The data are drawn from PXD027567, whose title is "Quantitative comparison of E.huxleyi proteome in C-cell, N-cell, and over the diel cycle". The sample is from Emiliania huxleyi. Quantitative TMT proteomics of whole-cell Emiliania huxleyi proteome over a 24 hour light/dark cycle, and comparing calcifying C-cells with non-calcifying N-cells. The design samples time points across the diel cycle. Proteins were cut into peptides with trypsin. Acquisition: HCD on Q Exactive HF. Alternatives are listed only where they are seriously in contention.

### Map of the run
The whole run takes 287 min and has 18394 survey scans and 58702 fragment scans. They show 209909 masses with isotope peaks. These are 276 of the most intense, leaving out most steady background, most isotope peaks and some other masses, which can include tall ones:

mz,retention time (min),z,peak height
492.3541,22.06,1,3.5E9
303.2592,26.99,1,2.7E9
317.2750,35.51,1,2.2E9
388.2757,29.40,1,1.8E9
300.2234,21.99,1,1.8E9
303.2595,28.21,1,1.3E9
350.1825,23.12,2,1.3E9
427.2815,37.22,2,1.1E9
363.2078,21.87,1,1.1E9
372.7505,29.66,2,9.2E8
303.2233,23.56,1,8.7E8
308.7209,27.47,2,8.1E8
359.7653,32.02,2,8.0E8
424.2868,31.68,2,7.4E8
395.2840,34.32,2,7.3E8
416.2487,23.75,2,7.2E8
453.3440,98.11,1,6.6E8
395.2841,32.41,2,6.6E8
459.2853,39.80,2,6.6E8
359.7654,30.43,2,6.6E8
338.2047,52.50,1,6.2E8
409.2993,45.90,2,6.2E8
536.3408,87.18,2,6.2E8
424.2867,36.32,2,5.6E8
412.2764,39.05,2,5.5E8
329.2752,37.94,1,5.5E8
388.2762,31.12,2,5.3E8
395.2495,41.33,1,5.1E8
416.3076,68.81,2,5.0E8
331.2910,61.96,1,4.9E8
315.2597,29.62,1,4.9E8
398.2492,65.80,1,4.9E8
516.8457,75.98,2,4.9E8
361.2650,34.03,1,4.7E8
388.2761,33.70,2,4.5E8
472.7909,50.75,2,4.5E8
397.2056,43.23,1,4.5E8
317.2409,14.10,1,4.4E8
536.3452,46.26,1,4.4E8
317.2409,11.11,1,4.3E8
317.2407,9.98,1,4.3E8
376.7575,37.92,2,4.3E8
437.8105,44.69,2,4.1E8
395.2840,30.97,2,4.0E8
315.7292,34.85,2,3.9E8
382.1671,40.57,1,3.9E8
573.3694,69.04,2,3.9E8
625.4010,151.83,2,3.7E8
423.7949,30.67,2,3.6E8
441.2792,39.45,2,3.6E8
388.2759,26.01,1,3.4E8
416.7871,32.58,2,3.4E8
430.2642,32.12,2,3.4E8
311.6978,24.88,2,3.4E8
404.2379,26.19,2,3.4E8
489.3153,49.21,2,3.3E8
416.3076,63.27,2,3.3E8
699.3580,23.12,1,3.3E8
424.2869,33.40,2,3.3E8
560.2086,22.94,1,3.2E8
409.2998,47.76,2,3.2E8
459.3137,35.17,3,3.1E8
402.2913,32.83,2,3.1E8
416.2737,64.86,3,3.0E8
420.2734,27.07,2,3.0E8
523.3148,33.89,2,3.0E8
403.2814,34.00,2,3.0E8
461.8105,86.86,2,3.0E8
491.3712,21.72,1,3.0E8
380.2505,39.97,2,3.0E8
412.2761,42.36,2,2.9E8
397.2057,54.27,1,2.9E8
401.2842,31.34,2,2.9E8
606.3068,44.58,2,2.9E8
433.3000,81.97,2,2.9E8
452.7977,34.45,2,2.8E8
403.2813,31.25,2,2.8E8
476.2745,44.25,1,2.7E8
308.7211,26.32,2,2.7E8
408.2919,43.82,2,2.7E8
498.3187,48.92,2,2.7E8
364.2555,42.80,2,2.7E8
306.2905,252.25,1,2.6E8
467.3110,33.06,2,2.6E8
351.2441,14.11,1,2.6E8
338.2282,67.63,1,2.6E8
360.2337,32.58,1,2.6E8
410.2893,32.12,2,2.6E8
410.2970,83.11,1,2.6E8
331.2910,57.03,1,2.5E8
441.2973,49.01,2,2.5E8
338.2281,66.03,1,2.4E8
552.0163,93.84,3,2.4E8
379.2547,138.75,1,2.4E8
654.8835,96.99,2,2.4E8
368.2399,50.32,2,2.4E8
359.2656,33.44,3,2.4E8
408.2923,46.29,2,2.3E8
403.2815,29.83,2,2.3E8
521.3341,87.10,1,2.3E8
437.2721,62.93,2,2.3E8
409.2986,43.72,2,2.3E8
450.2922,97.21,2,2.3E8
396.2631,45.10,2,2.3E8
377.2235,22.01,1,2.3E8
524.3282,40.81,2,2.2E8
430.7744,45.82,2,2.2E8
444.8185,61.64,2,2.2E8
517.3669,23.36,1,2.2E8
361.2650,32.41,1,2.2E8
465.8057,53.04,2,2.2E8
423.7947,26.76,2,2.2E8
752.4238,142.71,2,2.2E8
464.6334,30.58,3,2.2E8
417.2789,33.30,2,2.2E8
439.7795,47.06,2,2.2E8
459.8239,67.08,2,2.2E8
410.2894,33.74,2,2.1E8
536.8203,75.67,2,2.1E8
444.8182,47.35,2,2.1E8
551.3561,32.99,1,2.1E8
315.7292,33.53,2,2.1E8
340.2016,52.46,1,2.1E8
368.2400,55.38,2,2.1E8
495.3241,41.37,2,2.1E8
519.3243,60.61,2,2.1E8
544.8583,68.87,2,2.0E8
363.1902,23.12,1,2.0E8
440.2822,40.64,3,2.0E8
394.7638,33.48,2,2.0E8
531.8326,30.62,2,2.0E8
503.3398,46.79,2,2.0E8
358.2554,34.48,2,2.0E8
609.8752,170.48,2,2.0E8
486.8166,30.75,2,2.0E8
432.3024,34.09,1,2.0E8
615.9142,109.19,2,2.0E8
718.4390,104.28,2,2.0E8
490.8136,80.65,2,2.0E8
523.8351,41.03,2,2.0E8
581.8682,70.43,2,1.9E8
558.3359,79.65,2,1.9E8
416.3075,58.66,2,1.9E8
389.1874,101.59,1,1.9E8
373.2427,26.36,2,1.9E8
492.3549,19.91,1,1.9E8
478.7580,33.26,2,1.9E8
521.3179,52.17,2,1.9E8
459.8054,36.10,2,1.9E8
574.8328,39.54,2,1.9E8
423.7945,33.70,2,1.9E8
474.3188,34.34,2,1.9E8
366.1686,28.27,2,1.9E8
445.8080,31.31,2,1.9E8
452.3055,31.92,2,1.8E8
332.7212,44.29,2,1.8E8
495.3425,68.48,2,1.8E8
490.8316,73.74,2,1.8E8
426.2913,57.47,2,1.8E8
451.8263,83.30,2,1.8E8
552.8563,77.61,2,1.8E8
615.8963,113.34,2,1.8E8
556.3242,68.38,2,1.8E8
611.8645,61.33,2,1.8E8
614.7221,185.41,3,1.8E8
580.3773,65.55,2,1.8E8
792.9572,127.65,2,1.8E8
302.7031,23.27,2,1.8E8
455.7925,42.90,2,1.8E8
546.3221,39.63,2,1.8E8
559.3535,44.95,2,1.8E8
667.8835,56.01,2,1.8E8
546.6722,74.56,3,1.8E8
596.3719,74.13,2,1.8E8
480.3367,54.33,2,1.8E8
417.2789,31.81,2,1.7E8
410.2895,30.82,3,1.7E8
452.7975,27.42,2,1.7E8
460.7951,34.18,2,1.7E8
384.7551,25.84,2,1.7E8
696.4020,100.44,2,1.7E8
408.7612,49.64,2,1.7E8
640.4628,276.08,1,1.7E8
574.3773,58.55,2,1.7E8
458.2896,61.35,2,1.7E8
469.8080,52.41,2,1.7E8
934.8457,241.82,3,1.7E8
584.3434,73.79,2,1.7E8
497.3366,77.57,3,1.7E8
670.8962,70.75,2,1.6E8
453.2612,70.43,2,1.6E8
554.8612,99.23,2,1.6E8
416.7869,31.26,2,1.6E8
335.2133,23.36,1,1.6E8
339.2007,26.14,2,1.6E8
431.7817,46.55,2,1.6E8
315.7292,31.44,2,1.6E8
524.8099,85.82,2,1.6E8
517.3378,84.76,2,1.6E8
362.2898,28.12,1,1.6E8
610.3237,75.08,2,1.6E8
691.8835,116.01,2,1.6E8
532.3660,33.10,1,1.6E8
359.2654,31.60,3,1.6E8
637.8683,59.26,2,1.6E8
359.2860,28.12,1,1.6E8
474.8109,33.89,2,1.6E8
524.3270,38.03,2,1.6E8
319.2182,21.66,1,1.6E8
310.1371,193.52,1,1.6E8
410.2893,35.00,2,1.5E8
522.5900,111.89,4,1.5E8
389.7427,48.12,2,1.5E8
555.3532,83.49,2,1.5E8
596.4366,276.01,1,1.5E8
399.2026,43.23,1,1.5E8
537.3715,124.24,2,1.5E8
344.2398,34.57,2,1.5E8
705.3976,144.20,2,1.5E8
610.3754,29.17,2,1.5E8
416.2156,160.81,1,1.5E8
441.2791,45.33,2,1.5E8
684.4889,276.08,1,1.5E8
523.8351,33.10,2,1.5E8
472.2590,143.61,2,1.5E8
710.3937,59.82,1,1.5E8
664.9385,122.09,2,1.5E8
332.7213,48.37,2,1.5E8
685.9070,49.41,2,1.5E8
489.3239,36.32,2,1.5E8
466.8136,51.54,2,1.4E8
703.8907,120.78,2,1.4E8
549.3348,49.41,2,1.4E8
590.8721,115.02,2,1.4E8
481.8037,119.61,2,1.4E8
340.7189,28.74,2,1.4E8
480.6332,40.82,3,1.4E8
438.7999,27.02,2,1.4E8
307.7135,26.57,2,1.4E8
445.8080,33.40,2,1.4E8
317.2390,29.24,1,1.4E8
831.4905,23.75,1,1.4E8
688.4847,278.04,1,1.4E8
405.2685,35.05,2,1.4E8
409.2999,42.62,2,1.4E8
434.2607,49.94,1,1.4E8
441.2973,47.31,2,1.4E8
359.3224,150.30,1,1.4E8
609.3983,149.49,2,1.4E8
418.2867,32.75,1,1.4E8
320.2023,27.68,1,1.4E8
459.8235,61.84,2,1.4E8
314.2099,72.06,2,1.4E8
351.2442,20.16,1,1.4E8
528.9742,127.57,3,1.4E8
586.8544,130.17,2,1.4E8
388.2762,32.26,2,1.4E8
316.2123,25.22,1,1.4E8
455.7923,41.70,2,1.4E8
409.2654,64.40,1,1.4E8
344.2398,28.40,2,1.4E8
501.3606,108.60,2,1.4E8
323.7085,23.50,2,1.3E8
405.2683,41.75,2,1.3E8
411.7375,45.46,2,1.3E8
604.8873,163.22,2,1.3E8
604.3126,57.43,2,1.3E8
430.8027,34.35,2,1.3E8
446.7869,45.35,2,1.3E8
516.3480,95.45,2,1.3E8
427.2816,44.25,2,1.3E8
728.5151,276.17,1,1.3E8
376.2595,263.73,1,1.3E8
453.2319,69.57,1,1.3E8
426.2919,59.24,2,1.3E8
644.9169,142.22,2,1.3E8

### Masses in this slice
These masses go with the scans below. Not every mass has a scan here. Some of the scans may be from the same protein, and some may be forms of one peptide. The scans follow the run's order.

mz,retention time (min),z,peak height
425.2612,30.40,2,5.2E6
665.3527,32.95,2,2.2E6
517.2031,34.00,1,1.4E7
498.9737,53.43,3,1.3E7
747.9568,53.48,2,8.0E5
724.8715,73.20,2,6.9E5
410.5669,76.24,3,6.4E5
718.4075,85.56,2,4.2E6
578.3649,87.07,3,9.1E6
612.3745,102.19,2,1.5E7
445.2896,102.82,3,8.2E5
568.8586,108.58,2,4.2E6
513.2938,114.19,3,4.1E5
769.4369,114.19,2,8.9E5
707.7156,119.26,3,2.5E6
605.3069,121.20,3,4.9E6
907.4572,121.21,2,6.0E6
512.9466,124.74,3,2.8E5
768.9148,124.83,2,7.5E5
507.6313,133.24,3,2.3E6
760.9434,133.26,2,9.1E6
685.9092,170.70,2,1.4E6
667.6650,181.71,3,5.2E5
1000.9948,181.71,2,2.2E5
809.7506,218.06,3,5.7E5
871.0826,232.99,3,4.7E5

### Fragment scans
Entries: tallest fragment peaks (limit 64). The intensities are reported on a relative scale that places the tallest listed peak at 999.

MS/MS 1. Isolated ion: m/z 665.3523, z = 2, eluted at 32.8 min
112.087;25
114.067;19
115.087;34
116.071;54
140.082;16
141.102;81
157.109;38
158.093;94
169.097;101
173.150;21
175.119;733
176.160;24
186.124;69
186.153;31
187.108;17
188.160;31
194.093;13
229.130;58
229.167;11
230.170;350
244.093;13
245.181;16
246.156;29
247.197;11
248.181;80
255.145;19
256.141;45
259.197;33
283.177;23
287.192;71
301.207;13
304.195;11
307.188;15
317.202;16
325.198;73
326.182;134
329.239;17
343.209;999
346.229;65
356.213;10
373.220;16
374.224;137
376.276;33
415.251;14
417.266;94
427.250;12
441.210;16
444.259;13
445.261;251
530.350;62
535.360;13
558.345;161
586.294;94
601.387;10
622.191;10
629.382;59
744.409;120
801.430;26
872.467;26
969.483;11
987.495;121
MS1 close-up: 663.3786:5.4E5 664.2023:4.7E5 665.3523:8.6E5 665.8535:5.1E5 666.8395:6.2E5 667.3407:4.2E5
What each peak is: 343.21 y3, 175.12 y1, 230.17 intact tag, 445.26 b3, 558.35 b4, 374.22 b2, 326.18 y3-NH3, 987.50 b9, 744.41 b6, 169.10 internal PA, 417.27 a3, 158.09 y1-NH3, 586.29 y6, 141.10 internal PA-CO, 325.20 y3-H2O, 287.19 b1, 346.23 a2, 530.35 a4, 629.38 b5, 229.13 y2-NH3, 157.11 y1-H2O, 259.20 a1, 246.16 y2, 801.43 b7, 872.47 b8, 112.09 immonium R-NH3, 441.21 y4-NH3, 244.09 internal ADG, 427.25 b3-H2O, 969.48 b9-H2O, 601.39 a5, 356.21 b2-H2O
Suggested sequence: [+229.1629]-GSAIADGADPAR
Estimated probability: 99%
Close rivals: -

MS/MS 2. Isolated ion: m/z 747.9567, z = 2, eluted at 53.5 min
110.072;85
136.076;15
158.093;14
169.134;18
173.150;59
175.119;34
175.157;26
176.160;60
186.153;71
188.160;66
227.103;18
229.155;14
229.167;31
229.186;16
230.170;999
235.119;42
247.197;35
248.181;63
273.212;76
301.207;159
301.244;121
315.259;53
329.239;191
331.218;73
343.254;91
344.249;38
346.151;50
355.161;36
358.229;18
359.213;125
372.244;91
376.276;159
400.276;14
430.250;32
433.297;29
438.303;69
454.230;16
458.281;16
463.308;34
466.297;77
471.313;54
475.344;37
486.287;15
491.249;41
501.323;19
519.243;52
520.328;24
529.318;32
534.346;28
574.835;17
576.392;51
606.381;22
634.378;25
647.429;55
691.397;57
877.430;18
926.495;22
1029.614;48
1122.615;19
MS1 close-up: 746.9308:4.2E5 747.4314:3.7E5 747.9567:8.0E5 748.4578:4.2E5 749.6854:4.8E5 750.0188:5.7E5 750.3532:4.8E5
What each peak is: 230.17 intact tag, 329.24 b1, 376.28 y1, 301.24 a1, 110.07 immonium H, 466.30 b2, 438.30 a2, 576.39 y3, 1029.61 y7, 475.34 y2, 355.16 internal PEQ, 574.84 y8-H2O 2+, 454.23 internal PEQV
Suggested sequence: [+229.1629]-VHPEQVTVK[+229.1629]
Estimated probability: 98%
Close rivals: -

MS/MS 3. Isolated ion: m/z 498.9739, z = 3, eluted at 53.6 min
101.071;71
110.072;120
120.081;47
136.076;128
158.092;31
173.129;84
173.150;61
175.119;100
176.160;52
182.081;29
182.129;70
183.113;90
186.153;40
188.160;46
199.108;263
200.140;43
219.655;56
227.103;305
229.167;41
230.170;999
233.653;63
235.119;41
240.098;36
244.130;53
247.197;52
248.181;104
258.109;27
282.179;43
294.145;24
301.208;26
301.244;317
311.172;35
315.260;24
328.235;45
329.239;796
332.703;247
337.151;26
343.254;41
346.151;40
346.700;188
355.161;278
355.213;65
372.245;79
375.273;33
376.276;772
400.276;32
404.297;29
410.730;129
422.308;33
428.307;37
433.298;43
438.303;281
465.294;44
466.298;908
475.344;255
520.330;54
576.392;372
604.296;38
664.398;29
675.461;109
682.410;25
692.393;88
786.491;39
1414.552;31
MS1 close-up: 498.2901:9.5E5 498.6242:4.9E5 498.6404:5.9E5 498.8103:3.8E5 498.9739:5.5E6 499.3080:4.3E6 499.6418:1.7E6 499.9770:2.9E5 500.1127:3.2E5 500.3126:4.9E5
The same neutral mass as scan 2, in a different charge state and at about the same time. Recurring here: that scan's b1, b2, y1, y2 and y3.
What each peak is: 230.17 intact tag, 466.30 b2, 329.24 b1, 376.28 y1, 576.39 y3, 301.24 a1, 227.10 internal PE, 438.30 a2, 355.16 internal PEQ, 199.11 internal PE-CO, 475.34 y2, 346.70 b4 2+, 410.73 b5 2+, 110.07 immonium H, 675.46 y4, 692.39 b4, 101.07 immonium Q, 233.65 b2 2+, 282.18 b3 2+, 235.12 internal HP, 786.49 y5-NH3, 240.10 internal EQ-H2O, 664.40 a4, 258.11 internal EQ, 337.15 internal PEQ-H2O
Suggested sequence: [+229.1629]-VHPEQVTVK[+229.1629]
Estimated probability: 99%
Close rivals: -

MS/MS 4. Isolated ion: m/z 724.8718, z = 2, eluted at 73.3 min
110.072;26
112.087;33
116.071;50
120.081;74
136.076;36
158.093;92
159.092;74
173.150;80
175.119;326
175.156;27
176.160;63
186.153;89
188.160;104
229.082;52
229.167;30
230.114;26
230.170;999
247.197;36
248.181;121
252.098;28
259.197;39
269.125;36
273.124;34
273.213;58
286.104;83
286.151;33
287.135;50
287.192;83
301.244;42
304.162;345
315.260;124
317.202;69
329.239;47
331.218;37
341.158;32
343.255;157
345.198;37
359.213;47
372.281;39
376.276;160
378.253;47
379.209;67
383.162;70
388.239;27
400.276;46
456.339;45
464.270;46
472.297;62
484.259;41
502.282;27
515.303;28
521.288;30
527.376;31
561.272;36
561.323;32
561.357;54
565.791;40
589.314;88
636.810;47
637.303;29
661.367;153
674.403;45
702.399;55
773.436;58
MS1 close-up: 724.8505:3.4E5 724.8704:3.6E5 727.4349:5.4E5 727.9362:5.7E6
What each peak is: 230.17 intact tag, 304.16 y2, 175.12 y1, 158.09 y1-NH3, 589.31 b5, 287.19 b1, 159.09 immonium W, 773.44 b7, 702.40 b6, 287.14 y2-NH3, 674.40 a6, 259.20 a1, 112.09 immonium R-NH3, 286.15 y2-H2O, 561.32 a5, 502.28 b4, 388.24 b2
Suggested sequence: [+229.1629]-GTGGSIAWADER
Estimated probability: 99%
Close rivals: -

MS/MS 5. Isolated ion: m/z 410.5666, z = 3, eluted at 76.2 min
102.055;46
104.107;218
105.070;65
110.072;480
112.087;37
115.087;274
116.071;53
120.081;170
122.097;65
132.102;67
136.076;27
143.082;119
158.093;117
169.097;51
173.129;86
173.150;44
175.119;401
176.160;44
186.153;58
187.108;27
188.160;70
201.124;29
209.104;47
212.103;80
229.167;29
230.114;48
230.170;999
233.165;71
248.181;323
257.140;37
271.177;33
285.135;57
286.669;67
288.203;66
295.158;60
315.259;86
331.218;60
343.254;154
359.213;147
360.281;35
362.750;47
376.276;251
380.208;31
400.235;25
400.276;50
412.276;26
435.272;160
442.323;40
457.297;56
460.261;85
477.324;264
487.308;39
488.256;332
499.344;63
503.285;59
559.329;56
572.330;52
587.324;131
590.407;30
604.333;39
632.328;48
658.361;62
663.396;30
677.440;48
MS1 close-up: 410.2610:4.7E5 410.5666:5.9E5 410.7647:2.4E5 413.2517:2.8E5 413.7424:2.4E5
What each peak is: 230.17 intact tag, 110.07 immonium H, 175.12 y1, 488.26 b2, 120.08 immonium F, 435.27 y3, 359.21 b1, 587.32 b3, 158.09 y1-NH3, 460.26 a2, 286.67 y4 2+, 288.20 y2, 658.36 b4, 331.22 a1, 559.33 a3, 572.33 y4, 102.06 immonium E, 112.09 immonium R-NH3, 271.18 y2-NH3
Suggested sequence: [+229.1629]-EEVAHFLR
Estimated probability: 98%
Close rivals: -

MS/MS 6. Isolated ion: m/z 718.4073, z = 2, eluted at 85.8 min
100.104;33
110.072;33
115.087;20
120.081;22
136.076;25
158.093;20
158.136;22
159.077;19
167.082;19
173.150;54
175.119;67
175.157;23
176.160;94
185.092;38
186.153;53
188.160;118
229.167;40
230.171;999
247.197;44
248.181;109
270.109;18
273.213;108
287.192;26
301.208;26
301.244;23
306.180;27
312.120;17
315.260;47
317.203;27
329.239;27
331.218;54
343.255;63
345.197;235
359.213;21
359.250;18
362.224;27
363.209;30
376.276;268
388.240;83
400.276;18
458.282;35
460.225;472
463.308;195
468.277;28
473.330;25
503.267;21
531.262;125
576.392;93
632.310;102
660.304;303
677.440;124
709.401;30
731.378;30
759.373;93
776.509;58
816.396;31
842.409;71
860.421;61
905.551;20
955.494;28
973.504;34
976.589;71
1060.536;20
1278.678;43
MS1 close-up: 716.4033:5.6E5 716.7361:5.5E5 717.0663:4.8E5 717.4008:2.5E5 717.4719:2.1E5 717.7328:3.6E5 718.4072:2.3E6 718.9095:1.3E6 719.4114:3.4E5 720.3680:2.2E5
What each peak is: none made
Suggested sequence: no confident match

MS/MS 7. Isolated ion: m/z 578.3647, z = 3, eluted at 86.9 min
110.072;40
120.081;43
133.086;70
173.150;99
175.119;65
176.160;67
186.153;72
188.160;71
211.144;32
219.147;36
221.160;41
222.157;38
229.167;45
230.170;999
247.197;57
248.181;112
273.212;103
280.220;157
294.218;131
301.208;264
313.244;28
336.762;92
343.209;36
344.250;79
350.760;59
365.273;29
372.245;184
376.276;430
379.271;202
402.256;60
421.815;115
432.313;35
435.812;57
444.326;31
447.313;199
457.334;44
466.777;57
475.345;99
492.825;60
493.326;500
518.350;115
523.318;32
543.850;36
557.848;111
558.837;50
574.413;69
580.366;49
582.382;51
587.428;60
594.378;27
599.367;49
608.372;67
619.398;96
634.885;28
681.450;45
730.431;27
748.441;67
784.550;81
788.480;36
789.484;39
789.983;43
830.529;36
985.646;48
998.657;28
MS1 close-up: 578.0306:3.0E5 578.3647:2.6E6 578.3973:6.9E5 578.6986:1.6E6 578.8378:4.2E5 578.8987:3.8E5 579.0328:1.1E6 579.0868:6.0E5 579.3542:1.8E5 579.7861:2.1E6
What each peak is: 230.17 intact tag, 493.33 b5 2+, 376.28 y1, 379.27 b3 2+, 447.31 y2, 294.22 b1 2+, 518.35 y3, 557.85 b6 2+, 619.40 y4, 608.37 b7 2+, 748.44 y5, 587.43 b1, 350.76 b2 2+, 435.81 b4 2+, 599.37 b7-H2O 2+, 985.65 b5, 634.89 b8-H2O 2+, 730.43 y5-H2O
Suggested sequence: [+229.1629]-K[+229.1629]LGLDETAAK[+229.1629]
Estimated probability: 99%
Close rivals: -

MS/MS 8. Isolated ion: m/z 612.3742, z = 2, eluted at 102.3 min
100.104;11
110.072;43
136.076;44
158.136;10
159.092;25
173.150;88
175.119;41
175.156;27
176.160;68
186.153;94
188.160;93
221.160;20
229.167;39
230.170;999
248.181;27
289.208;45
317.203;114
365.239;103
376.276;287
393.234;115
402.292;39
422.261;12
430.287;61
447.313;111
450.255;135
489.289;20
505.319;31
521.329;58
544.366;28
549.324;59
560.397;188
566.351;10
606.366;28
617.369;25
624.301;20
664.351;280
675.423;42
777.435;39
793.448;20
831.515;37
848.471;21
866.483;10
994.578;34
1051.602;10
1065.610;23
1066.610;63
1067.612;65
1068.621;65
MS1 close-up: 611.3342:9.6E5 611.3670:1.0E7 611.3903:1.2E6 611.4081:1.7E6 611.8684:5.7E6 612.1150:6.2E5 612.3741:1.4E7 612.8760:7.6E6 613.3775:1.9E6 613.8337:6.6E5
What each peak is: 230.17 intact tag, 376.28 y1, 664.35 b4, 560.40 y3, 450.26 b2, 393.23 b1, 447.31 y2, 365.24 a1, 430.29 y2-NH3, 549.32 b3, 521.33 a3, 136.08 immonium Y, 675.42 y4, 777.44 b5, 831.52 y6, 848.47 b6, 422.26 a2
Suggested sequence: [+229.1629]-YGVDLAK[+229.1629]
Estimated probability: 99%
Close rivals: -

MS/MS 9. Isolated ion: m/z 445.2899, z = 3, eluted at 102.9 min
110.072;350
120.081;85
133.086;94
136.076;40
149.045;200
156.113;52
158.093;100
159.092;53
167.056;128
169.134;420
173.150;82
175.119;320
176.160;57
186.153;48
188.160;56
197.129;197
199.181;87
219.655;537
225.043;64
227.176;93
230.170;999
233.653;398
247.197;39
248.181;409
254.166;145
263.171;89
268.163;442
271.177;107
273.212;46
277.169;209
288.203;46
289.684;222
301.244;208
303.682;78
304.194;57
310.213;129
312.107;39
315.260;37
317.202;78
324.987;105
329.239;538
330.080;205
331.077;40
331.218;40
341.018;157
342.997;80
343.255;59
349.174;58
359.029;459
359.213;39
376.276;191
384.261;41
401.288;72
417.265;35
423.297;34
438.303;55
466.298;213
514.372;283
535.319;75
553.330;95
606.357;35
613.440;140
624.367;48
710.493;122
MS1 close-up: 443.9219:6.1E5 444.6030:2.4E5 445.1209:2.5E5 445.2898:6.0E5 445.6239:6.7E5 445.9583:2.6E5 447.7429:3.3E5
What each peak is: 230.17 intact tag, 329.24 b1, 268.16 b3-H2O 2+, 233.65 b2 2+, 110.07 immonium H, 175.12 y1, 514.37 y4, 466.30 b2, 277.17 b3 2+, 301.24 a1, 613.44 y5, 310.21 internal PVL, 710.49 y6, 271.18 y2-NH3, 158.09 y1-NH3, 553.33 b3, 303.68 b4-H2O 2+, 535.32 b3-H2O, 401.29 y3, 438.30 a2, 624.37 b4, 288.20 y2, 384.26 y3-NH3, 606.36 b4-H2O, 423.30 internal PVLL
Suggested sequence: [+229.1629]-VHSAPVLLLR
Estimated probability: 99%
Close rivals: -

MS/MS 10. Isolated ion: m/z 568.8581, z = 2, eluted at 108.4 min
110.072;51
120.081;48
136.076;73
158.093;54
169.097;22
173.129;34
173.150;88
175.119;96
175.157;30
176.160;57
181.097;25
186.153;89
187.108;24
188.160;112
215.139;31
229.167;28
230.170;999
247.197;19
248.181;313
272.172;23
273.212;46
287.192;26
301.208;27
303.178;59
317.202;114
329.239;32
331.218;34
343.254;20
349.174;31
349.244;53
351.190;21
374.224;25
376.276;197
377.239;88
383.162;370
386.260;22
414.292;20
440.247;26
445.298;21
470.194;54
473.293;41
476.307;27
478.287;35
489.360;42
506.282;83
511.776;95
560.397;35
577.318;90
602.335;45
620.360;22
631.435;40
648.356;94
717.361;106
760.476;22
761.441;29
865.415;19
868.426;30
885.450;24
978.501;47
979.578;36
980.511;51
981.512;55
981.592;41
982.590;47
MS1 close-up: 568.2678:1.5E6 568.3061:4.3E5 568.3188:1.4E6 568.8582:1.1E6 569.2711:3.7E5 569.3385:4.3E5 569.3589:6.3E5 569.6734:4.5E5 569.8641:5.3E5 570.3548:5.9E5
What each peak is: none made
Suggested sequence: unassigned

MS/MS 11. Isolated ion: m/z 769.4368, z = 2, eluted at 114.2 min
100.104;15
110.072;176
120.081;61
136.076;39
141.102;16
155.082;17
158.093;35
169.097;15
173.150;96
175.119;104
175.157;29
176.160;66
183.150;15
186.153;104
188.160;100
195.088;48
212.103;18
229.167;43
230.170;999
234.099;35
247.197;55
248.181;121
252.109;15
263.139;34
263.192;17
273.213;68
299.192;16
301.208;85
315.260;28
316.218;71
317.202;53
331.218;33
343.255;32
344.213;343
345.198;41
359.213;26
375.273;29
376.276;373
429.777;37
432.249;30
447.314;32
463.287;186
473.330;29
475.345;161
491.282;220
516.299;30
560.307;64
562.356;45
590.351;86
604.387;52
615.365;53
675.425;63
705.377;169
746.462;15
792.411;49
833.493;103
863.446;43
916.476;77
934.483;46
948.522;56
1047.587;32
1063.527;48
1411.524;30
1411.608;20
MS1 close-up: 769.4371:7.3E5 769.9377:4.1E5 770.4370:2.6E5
What each peak is: 230.17 intact tag, 376.28 y1, 344.21 b1, 491.28 b2, 463.29 a2, 705.38 b4, 475.35 y2, 833.49 y6, 590.35 b3, 916.48 b7-H2O, 316.22 a1, 675.43 y4, 120.08 immonium F, 948.52 y7, 604.39 y3, 792.41 b5, 1063.53 b8, 934.48 b7, 562.36 a3, 863.45 b6, 1047.59 y8, 746.46 y5
Suggested sequence: [+229.1629]-NFVDSAAEVK[+229.1629]
Estimated probability: 99%
Close rivals: -

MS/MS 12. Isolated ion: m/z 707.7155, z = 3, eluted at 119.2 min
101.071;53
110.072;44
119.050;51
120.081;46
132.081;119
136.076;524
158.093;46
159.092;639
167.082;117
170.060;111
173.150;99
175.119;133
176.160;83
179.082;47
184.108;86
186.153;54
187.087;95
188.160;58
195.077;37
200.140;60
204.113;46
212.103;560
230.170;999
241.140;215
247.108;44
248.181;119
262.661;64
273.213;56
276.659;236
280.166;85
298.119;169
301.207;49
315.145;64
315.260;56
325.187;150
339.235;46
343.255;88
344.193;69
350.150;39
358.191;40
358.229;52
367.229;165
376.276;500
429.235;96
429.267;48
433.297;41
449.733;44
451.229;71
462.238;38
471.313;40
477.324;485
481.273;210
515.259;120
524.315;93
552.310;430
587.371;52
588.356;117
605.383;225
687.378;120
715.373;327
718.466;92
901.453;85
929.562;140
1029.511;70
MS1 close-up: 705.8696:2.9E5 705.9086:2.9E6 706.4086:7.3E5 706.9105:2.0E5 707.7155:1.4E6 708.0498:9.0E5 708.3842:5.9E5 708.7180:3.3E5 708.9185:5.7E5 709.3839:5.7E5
What each peak is: 230.17 intact tag, 159.09 immonium W, 212.10 internal PN, 136.08 immonium Y, 376.28 y1, 477.32 y2, 552.31 b3, 715.37 b4, 276.66 b3 2+, 605.38 y3, 241.14 b2 2+, 481.27 b2, 367.23 b1, 325.19 internal PNL, 929.56 y6, 687.38 a4, 515.26 b6 2+, 588.36 y3-NH3, 524.32 a3, 718.47 y4, 184.11 internal PN-CO, 901.45 b5, 451.23 b5 2+, 1029.51 b6, 315.15 internal WQ, 101.07 immonium Q, 587.37 y3-H2O, 339.24 a1, 110.07 immonium H, 358.19 b4 2+, 350.15 internal YW
Suggested sequence: [+229.1629]-HNAYWQYPNLQTK[+229.1629]
Estimated probability: 99%
Close rivals: -

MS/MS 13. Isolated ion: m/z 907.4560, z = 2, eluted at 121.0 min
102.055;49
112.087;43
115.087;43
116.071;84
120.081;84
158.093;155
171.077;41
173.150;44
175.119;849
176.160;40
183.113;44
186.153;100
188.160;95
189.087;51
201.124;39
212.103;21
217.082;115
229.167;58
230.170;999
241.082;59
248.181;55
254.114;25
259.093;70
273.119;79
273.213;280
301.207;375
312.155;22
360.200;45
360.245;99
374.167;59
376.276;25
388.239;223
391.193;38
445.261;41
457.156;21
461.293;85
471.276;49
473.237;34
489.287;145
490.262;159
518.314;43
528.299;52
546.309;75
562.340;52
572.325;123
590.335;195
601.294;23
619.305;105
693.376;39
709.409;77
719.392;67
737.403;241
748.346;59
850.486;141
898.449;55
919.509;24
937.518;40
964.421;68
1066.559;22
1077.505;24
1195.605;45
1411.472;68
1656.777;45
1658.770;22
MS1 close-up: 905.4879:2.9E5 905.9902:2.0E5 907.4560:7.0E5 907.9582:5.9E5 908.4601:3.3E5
What each peak is: 230.17 intact tag, 175.12 y1, 301.21 b1, 273.21 a1, 737.40 b5, 388.24 b2, 590.34 b4, 490.26 y4, 158.09 y1-NH3, 489.29 b3, 850.49 b6, 572.33 b4-H2O, 217.08 internal SE, 619.31 y5, 360.25 a2, 461.29 a3, 120.08 immonium F, 273.12 y2-NH3, 709.41 a5, 259.09 internal EE, 964.42 y8, 719.39 b5-H2O, 241.08 internal EE-H2O, 748.35 y6, 374.17 y3-NH3, 898.45 parent-H2O 2+, 562.34 a4, 189.09 internal ST, 102.06 immonium E, 471.28 b3-H2O, 1195.61 b9, 183.11 internal LS-H2O, 112.09 immonium R-NH3, 171.08 internal ST-H2O, 937.52 b7, 201.12 internal LS, 391.19 y3, 473.24 y4-NH3, 1077.51 y9, 919.51 b7-H2O, 601.29 y5-H2O, 1066.56 b8
Suggested sequence: [+229.1629]-ASTTFLSEEEVTDR
Estimated probability: 99%
Close rivals: -

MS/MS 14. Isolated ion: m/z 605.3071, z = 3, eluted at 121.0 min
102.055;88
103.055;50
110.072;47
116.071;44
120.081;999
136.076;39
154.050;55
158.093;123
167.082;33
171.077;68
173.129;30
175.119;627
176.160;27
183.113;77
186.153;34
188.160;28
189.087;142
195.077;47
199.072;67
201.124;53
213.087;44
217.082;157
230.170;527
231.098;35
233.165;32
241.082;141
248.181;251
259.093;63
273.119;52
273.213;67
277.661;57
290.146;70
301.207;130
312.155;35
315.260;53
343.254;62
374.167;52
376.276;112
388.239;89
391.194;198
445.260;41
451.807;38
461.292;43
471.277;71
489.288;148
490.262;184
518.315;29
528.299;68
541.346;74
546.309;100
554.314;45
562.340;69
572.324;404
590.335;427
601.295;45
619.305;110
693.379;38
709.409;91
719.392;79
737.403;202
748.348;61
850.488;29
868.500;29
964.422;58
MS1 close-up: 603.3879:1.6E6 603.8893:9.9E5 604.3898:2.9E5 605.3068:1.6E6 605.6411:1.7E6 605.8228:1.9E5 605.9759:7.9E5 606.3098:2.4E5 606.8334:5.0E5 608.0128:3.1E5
Same neutral mass as scan 13, at another charge and at about the same time. Recurring here: scan 13's b5, b6, y1, y3, y4, y5, y6 and y8.
What each peak is: 120.08 immonium F, 175.12 y1, 230.17 intact tag, 590.34 b4, 572.32 b4-H2O, 737.40 b5, 391.19 y3, 490.26 y4, 217.08 internal SE, 489.29 b3, 189.09 internal ST, 241.08 internal EE-H2O, 301.21 b1, 158.09 y1-NH3, 619.31 y5, 709.41 a5, 388.24 b2, 102.06 immonium E, 719.39 b5-H2O, 183.11 internal LS-H2O, 471.28 b3-H2O, 290.15 y2, 562.34 a4, 171.08 internal ST-H2O, 273.21 a1, 199.07 internal SE-H2O, 259.09 internal EE, 748.35 y6, 964.42 y8, 201.12 internal LS, 273.12 y2-NH3, 374.17 y3-NH3, 601.30 y5-H2O, 461.29 a3, 231.10 internal EE-CO, 173.13 internal LS-CO, 850.49 b6
Suggested sequence: [+229.1629]-ASTTFLSEEEVTDR
Estimated probability: 99%
Close rivals: -

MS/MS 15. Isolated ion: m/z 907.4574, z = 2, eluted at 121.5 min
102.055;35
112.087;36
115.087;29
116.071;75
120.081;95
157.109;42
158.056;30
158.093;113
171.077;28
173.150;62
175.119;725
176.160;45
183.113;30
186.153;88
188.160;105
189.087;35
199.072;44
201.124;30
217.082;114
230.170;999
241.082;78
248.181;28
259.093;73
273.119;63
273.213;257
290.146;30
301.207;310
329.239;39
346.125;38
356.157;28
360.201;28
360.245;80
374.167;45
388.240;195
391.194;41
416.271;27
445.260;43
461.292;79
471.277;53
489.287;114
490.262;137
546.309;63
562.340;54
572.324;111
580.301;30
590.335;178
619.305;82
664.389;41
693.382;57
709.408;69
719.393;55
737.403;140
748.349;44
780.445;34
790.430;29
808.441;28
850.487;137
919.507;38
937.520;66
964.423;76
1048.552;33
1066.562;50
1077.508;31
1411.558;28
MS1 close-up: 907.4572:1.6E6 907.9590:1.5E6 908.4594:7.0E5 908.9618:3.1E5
Same neutral mass as scan 14, in a different charge state and at about the same time. Recurring here: scan 14's b6, y1, y2, y3, y4, y5, y6 and y8.
What each peak is: 230.17 intact tag, 175.12 y1, 301.21 b1, 273.21 a1, 388.24 b2, 590.34 b4, 737.40 b5, 490.26 y4, 850.49 b6, 217.08 internal SE, 489.29 b3, 158.09 y1-NH3, 572.32 b4-H2O, 120.08 immonium F, 619.31 y5, 360.25 a2, 461.29 a3, 241.08 internal EE-H2O, 964.42 y8, 259.09 internal EE, 709.41 a5, 937.52 b7, 273.12 y2-NH3, 719.39 b5-H2O, 562.34 a4, 471.28 b3-H2O, 1066.56 b8, 374.17 y3-NH3, 199.07 internal SE-H2O, 748.35 y6, 157.11 y1-H2O, 391.19 y3, 919.51 b7-H2O, 346.13 internal SEE, 112.09 immonium R-NH3, 189.09 internal ST, 102.06 immonium E, 1048.55 b8-H2O, 1077.51 y9, 201.12 internal LS, 290.15 y2, 183.11 internal LS-H2O, 171.08 internal ST-H2O
Suggested sequence: [+229.1629]-ASTTFLSEEEVTDR
Estimated probability: 99%
Close rivals: -

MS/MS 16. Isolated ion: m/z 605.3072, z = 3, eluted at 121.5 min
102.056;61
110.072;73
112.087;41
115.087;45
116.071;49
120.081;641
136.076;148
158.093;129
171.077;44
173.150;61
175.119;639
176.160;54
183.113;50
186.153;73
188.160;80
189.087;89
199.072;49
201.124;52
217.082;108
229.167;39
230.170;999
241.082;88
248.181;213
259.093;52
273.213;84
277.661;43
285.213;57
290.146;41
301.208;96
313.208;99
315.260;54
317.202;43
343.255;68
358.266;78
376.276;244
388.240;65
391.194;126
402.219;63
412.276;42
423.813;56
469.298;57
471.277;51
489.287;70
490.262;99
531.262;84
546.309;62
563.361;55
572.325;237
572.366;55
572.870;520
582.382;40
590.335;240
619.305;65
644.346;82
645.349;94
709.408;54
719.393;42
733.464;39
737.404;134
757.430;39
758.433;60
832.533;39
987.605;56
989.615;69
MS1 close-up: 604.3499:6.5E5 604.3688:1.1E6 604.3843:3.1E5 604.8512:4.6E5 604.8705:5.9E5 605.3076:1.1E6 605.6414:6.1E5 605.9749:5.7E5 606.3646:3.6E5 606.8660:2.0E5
The same precursor as scan 14. Recurring here: scan 14's b3, b4, b5, y1, y2, y3, y4 and y5.
What each peak is: 230.17 intact tag, 120.08 immonium F, 175.12 y1, 590.34 b4, 572.33 b4-H2O, 737.40 b5, 158.09 y1-NH3, 391.19 y3, 490.26 y4, 301.21 b1, 273.21 a1, 489.29 b3, 388.24 b2, 619.31 y5, 102.06 immonium E, 709.41 a5, 471.28 b3-H2O, 719.39 b5-H2O, 112.09 immonium R-NH3, 290.15 y2
Suggested sequence: [+229.1629]-ASTTFLSEEEVTDR
Estimated probability: 99%
Close rivals: -

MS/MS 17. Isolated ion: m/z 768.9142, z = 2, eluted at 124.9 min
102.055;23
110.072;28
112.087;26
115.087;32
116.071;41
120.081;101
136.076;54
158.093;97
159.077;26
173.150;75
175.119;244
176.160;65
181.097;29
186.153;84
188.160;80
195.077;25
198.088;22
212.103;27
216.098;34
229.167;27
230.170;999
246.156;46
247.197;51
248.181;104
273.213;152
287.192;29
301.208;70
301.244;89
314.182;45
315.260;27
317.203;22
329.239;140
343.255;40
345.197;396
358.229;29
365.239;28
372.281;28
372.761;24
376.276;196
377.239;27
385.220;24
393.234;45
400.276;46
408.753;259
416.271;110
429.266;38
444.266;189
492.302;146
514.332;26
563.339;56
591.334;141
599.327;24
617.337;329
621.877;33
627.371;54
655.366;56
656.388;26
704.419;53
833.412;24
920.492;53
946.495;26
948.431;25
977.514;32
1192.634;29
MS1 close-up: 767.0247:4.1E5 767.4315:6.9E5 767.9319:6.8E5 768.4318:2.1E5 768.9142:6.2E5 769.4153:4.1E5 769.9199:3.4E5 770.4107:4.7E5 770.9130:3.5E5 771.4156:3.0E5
What each peak is: 230.17 intact tag, 345.20 b1, 617.34 y7, 175.12 y1, 444.27 b2, 591.33 b3, 416.27 a2, 120.08 immonium F, 158.09 y1-NH3, 563.34 a3, 920.49 b6, 704.42 b4, 314.18 y3-NH3, 216.10 internal GAS, 977.51 b7, 1192.63 y12, 946.50 y10, 112.09 immonium R-NH3, 385.22 y4-NH3, 599.33 y7-H2O, 833.41 y9, 317.20 a1, 198.09 internal GAS-H2O
Suggested sequence: [+229.1629]-DVFLTDGASAGVR
Estimated probability: 99%
Close rivals: -

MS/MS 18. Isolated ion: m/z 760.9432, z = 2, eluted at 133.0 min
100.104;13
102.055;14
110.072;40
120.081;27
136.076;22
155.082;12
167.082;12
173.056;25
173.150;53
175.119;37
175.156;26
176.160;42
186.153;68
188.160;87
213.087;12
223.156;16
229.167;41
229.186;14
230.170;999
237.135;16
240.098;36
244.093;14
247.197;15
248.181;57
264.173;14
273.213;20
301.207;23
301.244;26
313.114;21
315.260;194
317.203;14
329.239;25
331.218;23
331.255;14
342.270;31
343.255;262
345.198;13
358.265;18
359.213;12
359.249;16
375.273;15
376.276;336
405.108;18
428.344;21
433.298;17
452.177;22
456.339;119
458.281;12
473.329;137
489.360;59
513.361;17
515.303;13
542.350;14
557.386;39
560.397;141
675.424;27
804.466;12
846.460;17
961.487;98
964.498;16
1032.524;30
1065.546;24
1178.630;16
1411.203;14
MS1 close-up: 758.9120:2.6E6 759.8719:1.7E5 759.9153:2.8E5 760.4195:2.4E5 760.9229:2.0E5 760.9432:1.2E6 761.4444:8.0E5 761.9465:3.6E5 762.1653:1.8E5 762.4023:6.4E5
What each peak is: 230.17 intact tag, 376.28 y1, 343.26 b1, 315.26 a1, 560.40 y3, 456.34 b2, 961.49 b6, 489.36 y2, 557.39 b3, 1032.52 b7, 675.42 y4, 1065.55 y7, 428.34 a2, 405.11 internal C[+57.0215]ED, 358.27 y1-H2O, 846.46 b5, 1178.63 y8, 964.50 y6, 359.25 y1-NH3, 102.06 immonium E, 804.47 y5
Suggested sequence: [+229.1629]-ILTC[+57.0215]EDAIK[+229.1629]
Estimated probability: 99%
Close rivals: -

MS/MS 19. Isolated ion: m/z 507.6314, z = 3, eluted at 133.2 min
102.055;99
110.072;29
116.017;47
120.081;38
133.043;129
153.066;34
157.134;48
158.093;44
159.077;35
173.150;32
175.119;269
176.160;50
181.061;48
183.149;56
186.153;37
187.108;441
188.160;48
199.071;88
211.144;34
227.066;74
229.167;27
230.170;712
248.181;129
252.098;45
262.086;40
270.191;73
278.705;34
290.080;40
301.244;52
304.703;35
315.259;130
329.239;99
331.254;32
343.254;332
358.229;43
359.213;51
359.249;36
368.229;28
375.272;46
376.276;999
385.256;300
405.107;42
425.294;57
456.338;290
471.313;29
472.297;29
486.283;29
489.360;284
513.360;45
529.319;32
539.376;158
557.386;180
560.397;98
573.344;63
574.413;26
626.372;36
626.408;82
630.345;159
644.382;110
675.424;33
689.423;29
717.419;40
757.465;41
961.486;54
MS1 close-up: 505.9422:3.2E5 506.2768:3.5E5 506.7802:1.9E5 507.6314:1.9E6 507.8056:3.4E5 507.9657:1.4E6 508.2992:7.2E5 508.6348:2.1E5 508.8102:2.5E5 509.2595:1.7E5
The same neutral mass as scan 18, at another charge and at about the same time. Shared peaks include that scan's b1, b2, b3, b6, y1, y2, y3 and y4.
What each peak is: 376.28 y1, 230.17 intact tag, 343.25 b1, 456.34 b2, 489.36 y2, 557.39 b3, 539.38 b3-H2O, 315.26 a1, 133.04 immonium C(cam), 102.06 immonium E, 560.40 y3, 961.49 b6, 405.11 internal C[+57.0215]ED, 717.42 b4, 359.25 y1-NH3, 675.42 y4, 689.42 a4
Suggested sequence: [+229.1629]-ILTC[+57.0215]EDAIK[+229.1629]
Estimated probability: 99%
Close rivals: -

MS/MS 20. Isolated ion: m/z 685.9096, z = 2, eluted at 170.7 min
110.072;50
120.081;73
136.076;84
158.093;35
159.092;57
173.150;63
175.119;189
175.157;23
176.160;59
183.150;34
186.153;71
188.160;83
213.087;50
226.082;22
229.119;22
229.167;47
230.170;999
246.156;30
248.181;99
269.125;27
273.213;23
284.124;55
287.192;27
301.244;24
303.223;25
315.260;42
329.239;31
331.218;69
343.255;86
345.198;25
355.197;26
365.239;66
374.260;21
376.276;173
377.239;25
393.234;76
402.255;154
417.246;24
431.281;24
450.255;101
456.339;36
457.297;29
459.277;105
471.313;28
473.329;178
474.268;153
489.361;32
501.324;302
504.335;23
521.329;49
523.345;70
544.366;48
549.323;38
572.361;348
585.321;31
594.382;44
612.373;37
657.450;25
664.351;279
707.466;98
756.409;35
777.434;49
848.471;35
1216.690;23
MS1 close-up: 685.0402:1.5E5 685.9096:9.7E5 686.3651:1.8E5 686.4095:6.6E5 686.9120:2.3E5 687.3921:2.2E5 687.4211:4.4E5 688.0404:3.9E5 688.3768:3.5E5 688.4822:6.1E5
Relative to scan 8, the neutral mass is about 147.07 Da heavier. Recurring here: scan 8's b1, b2, b3, b4, b5 and b6. Shifted by that mass: scan 8's y1 to 523.35 (y2 here), y2 to 594.38 (y3 here), y3 to 707.47 (y4 here).
What each peak is: 230.17 intact tag, 664.35 b4, 450.26 b2, 707.47 y4, 136.08 immonium Y, 393.23 b1, 120.08 immonium F, 523.35 y2, 365.24 a1, 521.33 a3, 777.43 b5, 594.38 y3, 549.32 b3, 848.47 b6
Suggested sequence: [+229.1629]-YGVDLAK[+229.1629]F
Estimated probability: 99%
Close rivals: -

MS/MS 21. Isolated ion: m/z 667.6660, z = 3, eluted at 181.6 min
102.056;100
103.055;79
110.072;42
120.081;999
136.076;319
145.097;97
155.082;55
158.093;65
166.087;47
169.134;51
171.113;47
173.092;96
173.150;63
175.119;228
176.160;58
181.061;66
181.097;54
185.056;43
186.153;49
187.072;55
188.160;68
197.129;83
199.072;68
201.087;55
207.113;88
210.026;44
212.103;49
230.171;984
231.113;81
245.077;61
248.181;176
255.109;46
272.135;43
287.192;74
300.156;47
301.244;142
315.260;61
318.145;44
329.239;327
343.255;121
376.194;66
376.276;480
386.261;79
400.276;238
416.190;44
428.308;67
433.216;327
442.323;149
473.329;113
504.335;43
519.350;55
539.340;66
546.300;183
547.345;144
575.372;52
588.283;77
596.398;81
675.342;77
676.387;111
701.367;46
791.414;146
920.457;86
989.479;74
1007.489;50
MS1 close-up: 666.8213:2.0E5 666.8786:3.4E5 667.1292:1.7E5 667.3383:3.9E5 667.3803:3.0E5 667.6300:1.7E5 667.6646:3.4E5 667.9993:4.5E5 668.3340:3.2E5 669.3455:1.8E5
What each peak is: 120.08 immonium F, 230.17 intact tag, 433.22 y4, 400.28 b2, 175.12 y1, 546.30 y5, 791.41 b5, 547.35 b3, 343.26 b1, 676.39 b4, 102.06 immonium E, 920.46 b6, 675.34 y6, 989.48 b7-H2O, 376.19 y3, 158.09 y1-NH3, 315.26 a1, 519.35 a3, 1007.49 b7, 300.16 internal ELG, 416.19 y4-NH3, 272.14 y2-NH3
Suggested sequence: [+229.1629]-LGFEDESFTAELGSNR
Estimated probability: 99%
Close rivals: -

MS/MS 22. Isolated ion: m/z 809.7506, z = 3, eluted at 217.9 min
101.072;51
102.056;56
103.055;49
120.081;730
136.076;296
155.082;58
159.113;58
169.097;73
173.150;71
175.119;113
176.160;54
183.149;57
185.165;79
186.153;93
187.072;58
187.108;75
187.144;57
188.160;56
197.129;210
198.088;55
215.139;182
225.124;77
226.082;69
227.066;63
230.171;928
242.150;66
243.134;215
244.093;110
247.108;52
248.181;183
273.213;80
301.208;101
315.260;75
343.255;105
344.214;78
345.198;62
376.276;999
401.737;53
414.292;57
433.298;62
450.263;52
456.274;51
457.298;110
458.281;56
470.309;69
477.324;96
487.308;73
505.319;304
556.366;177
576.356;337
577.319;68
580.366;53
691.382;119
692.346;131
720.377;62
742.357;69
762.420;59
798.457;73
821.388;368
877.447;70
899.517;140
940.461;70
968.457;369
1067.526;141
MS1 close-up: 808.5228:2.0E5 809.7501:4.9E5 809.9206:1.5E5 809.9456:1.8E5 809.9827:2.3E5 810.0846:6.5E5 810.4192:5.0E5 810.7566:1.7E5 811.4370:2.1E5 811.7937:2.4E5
What each peak is: 376.28 y1, 230.17 intact tag, 120.08 immonium F, 968.46 b6, 821.39 b5, 576.36 y3, 505.32 y2, 243.13 internal IE, 215.14 internal IE-CO, 1067.53 b7, 692.35 b4, 691.38 y4, 244.09 internal QD, 301.21 b1, 273.21 a1, 225.12 internal IE-H2O, 487.31 y2-H2O, 940.46 a6, 877.45 y6, 577.32 b3, 242.15 internal IQ, 762.42 y5, 187.07 internal DA, 102.06 immonium E, 101.07 immonium Q
Suggested sequence: [+229.1629]-AFEDEFVIEIQDADAEK[+229.1629]
Estimated probability: 99%
Close rivals: -

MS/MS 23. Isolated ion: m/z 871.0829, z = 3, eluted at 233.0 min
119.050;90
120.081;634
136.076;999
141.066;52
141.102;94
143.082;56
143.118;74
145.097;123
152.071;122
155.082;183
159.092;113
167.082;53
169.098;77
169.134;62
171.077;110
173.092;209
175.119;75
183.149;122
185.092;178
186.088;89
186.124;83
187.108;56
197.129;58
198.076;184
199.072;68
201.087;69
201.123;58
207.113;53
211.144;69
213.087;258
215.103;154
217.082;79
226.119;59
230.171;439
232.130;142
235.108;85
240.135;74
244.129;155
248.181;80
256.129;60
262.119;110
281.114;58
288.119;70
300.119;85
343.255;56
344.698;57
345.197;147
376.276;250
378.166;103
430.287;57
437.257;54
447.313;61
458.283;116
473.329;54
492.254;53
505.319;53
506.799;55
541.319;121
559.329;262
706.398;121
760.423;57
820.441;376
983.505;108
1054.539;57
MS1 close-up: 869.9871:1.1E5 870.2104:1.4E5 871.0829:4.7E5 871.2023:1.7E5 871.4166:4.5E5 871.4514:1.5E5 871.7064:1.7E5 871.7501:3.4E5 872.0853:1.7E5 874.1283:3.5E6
What each peak is: none made
Suggested sequence: unassigned

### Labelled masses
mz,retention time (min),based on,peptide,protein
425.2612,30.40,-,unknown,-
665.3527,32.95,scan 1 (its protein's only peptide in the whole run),[+229.1629]-GSAIADGADPAR,Uncharacterized protein (A0A6V2W6K8) (rests on one peptide)
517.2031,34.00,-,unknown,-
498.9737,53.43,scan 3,[+229.1629]-VHPEQVTVK[+229.1629],Acyl carrier protein (R1DI06)
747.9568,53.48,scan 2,[+229.1629]-VHPEQVTVK[+229.1629],Acyl carrier protein (R1DI06)
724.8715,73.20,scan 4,[+229.1629]-GTGGSIAWADER,Prolyl endopeptidase (R1DVM7)
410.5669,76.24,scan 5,[+229.1629]-EEVAHFLR,Aminotransferase class I/classII large domain-containing protein (A0A7S3SFV9)
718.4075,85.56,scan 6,unknown,-
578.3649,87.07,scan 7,[+229.1629]-K[+229.1629]LGLDETAAK[+229.1629],Large ribosomal subunit protein bL28c (A0A7S3SW84)
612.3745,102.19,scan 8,[+229.1629]-YGVDLAK[+229.1629],Large ribosomal subunit protein bL28c (A0A7S3SW84)
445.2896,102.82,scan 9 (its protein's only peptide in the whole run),[+229.1629]-VHSAPVLLLR,Uncharacterized protein (R1FN89) (rests on one peptide)
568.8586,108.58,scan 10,unknown,-
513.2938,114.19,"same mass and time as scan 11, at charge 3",[+229.1629]-NFVDSAAEVK[+229.1629],cGMP-dependent protein kinase (A0A7S3SES2)
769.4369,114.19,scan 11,[+229.1629]-NFVDSAAEVK[+229.1629],cGMP-dependent protein kinase (A0A7S3SES2)
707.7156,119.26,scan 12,[+229.1629]-HNAYWQYPNLQTK[+229.1629],Large ribosomal subunit protein bL28c (A0A7S3SW84)
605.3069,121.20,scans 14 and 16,[+229.1629]-ASTTFLSEEEVTDR,Acyl carrier protein (R1DI06)
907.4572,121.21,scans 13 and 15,[+229.1629]-ASTTFLSEEEVTDR,Acyl carrier protein (R1DI06)
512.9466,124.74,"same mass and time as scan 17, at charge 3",[+229.1629]-DVFLTDGASAGVR,Aminotransferase class I/classII large domain-containing protein (A0A7S3SFV9)
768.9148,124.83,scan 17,[+229.1629]-DVFLTDGASAGVR,Aminotransferase class I/classII large domain-containing protein (A0A7S3SFV9)
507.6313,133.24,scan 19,[+229.1629]-ILTC[+57.0215]EDAIK[+229.1629],Acyl carrier protein (R1DI06)
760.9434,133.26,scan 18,[+229.1629]-ILTC[+57.0215]EDAIK[+229.1629],Acyl carrier protein (R1DI06)
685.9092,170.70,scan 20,[+229.1629]-YGVDLAK[+229.1629]F,Large ribosomal subunit protein bL28c (A0A7S3SW84)
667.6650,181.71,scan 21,[+229.1629]-LGFEDESFTAELGSNR,Prolyl endopeptidase (R1DVM7)
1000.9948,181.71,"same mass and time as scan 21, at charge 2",[+229.1629]-LGFEDESFTAELGSNR,Prolyl endopeptidase (R1DVM7)
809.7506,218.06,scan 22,[+229.1629]-AFEDEFVIEIQDADAEK[+229.1629],Acyl carrier protein (R1DI06)
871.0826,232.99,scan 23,unknown,-

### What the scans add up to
- Scans 2, 3, 13, 14, 15, 16, 18, 19 and 22: 4 peptides of Acyl carrier protein (EMIHUDRAFT_437007, R1DI06). These scans cover residues 45-58, 69-77 and 97-122 of its 131 residues.
- Scans 4 and 21: 2 peptides of Prolyl endopeptidase (EMIHUDRAFT_69975, R1DVM7). These scans cover residues 192-203 and 369-384 of its 711 residues.
- Scans 5 and 17: 2 peptides of Aminotransferase class I/classII large domain-containing protein (EHUX00137_LOCUS20087, A0A7S3SFV9). These scans cover residues 152-159 and 170-182 of its 536 residues.
- Scans 7, 8, 12 and 20: 4 peptides of Large ribosomal subunit protein bL28c (EHUX00137_LOCUS27246, A0A7S3SW84). These scans cover residues 71-83 and 108-125 of its 125 residues.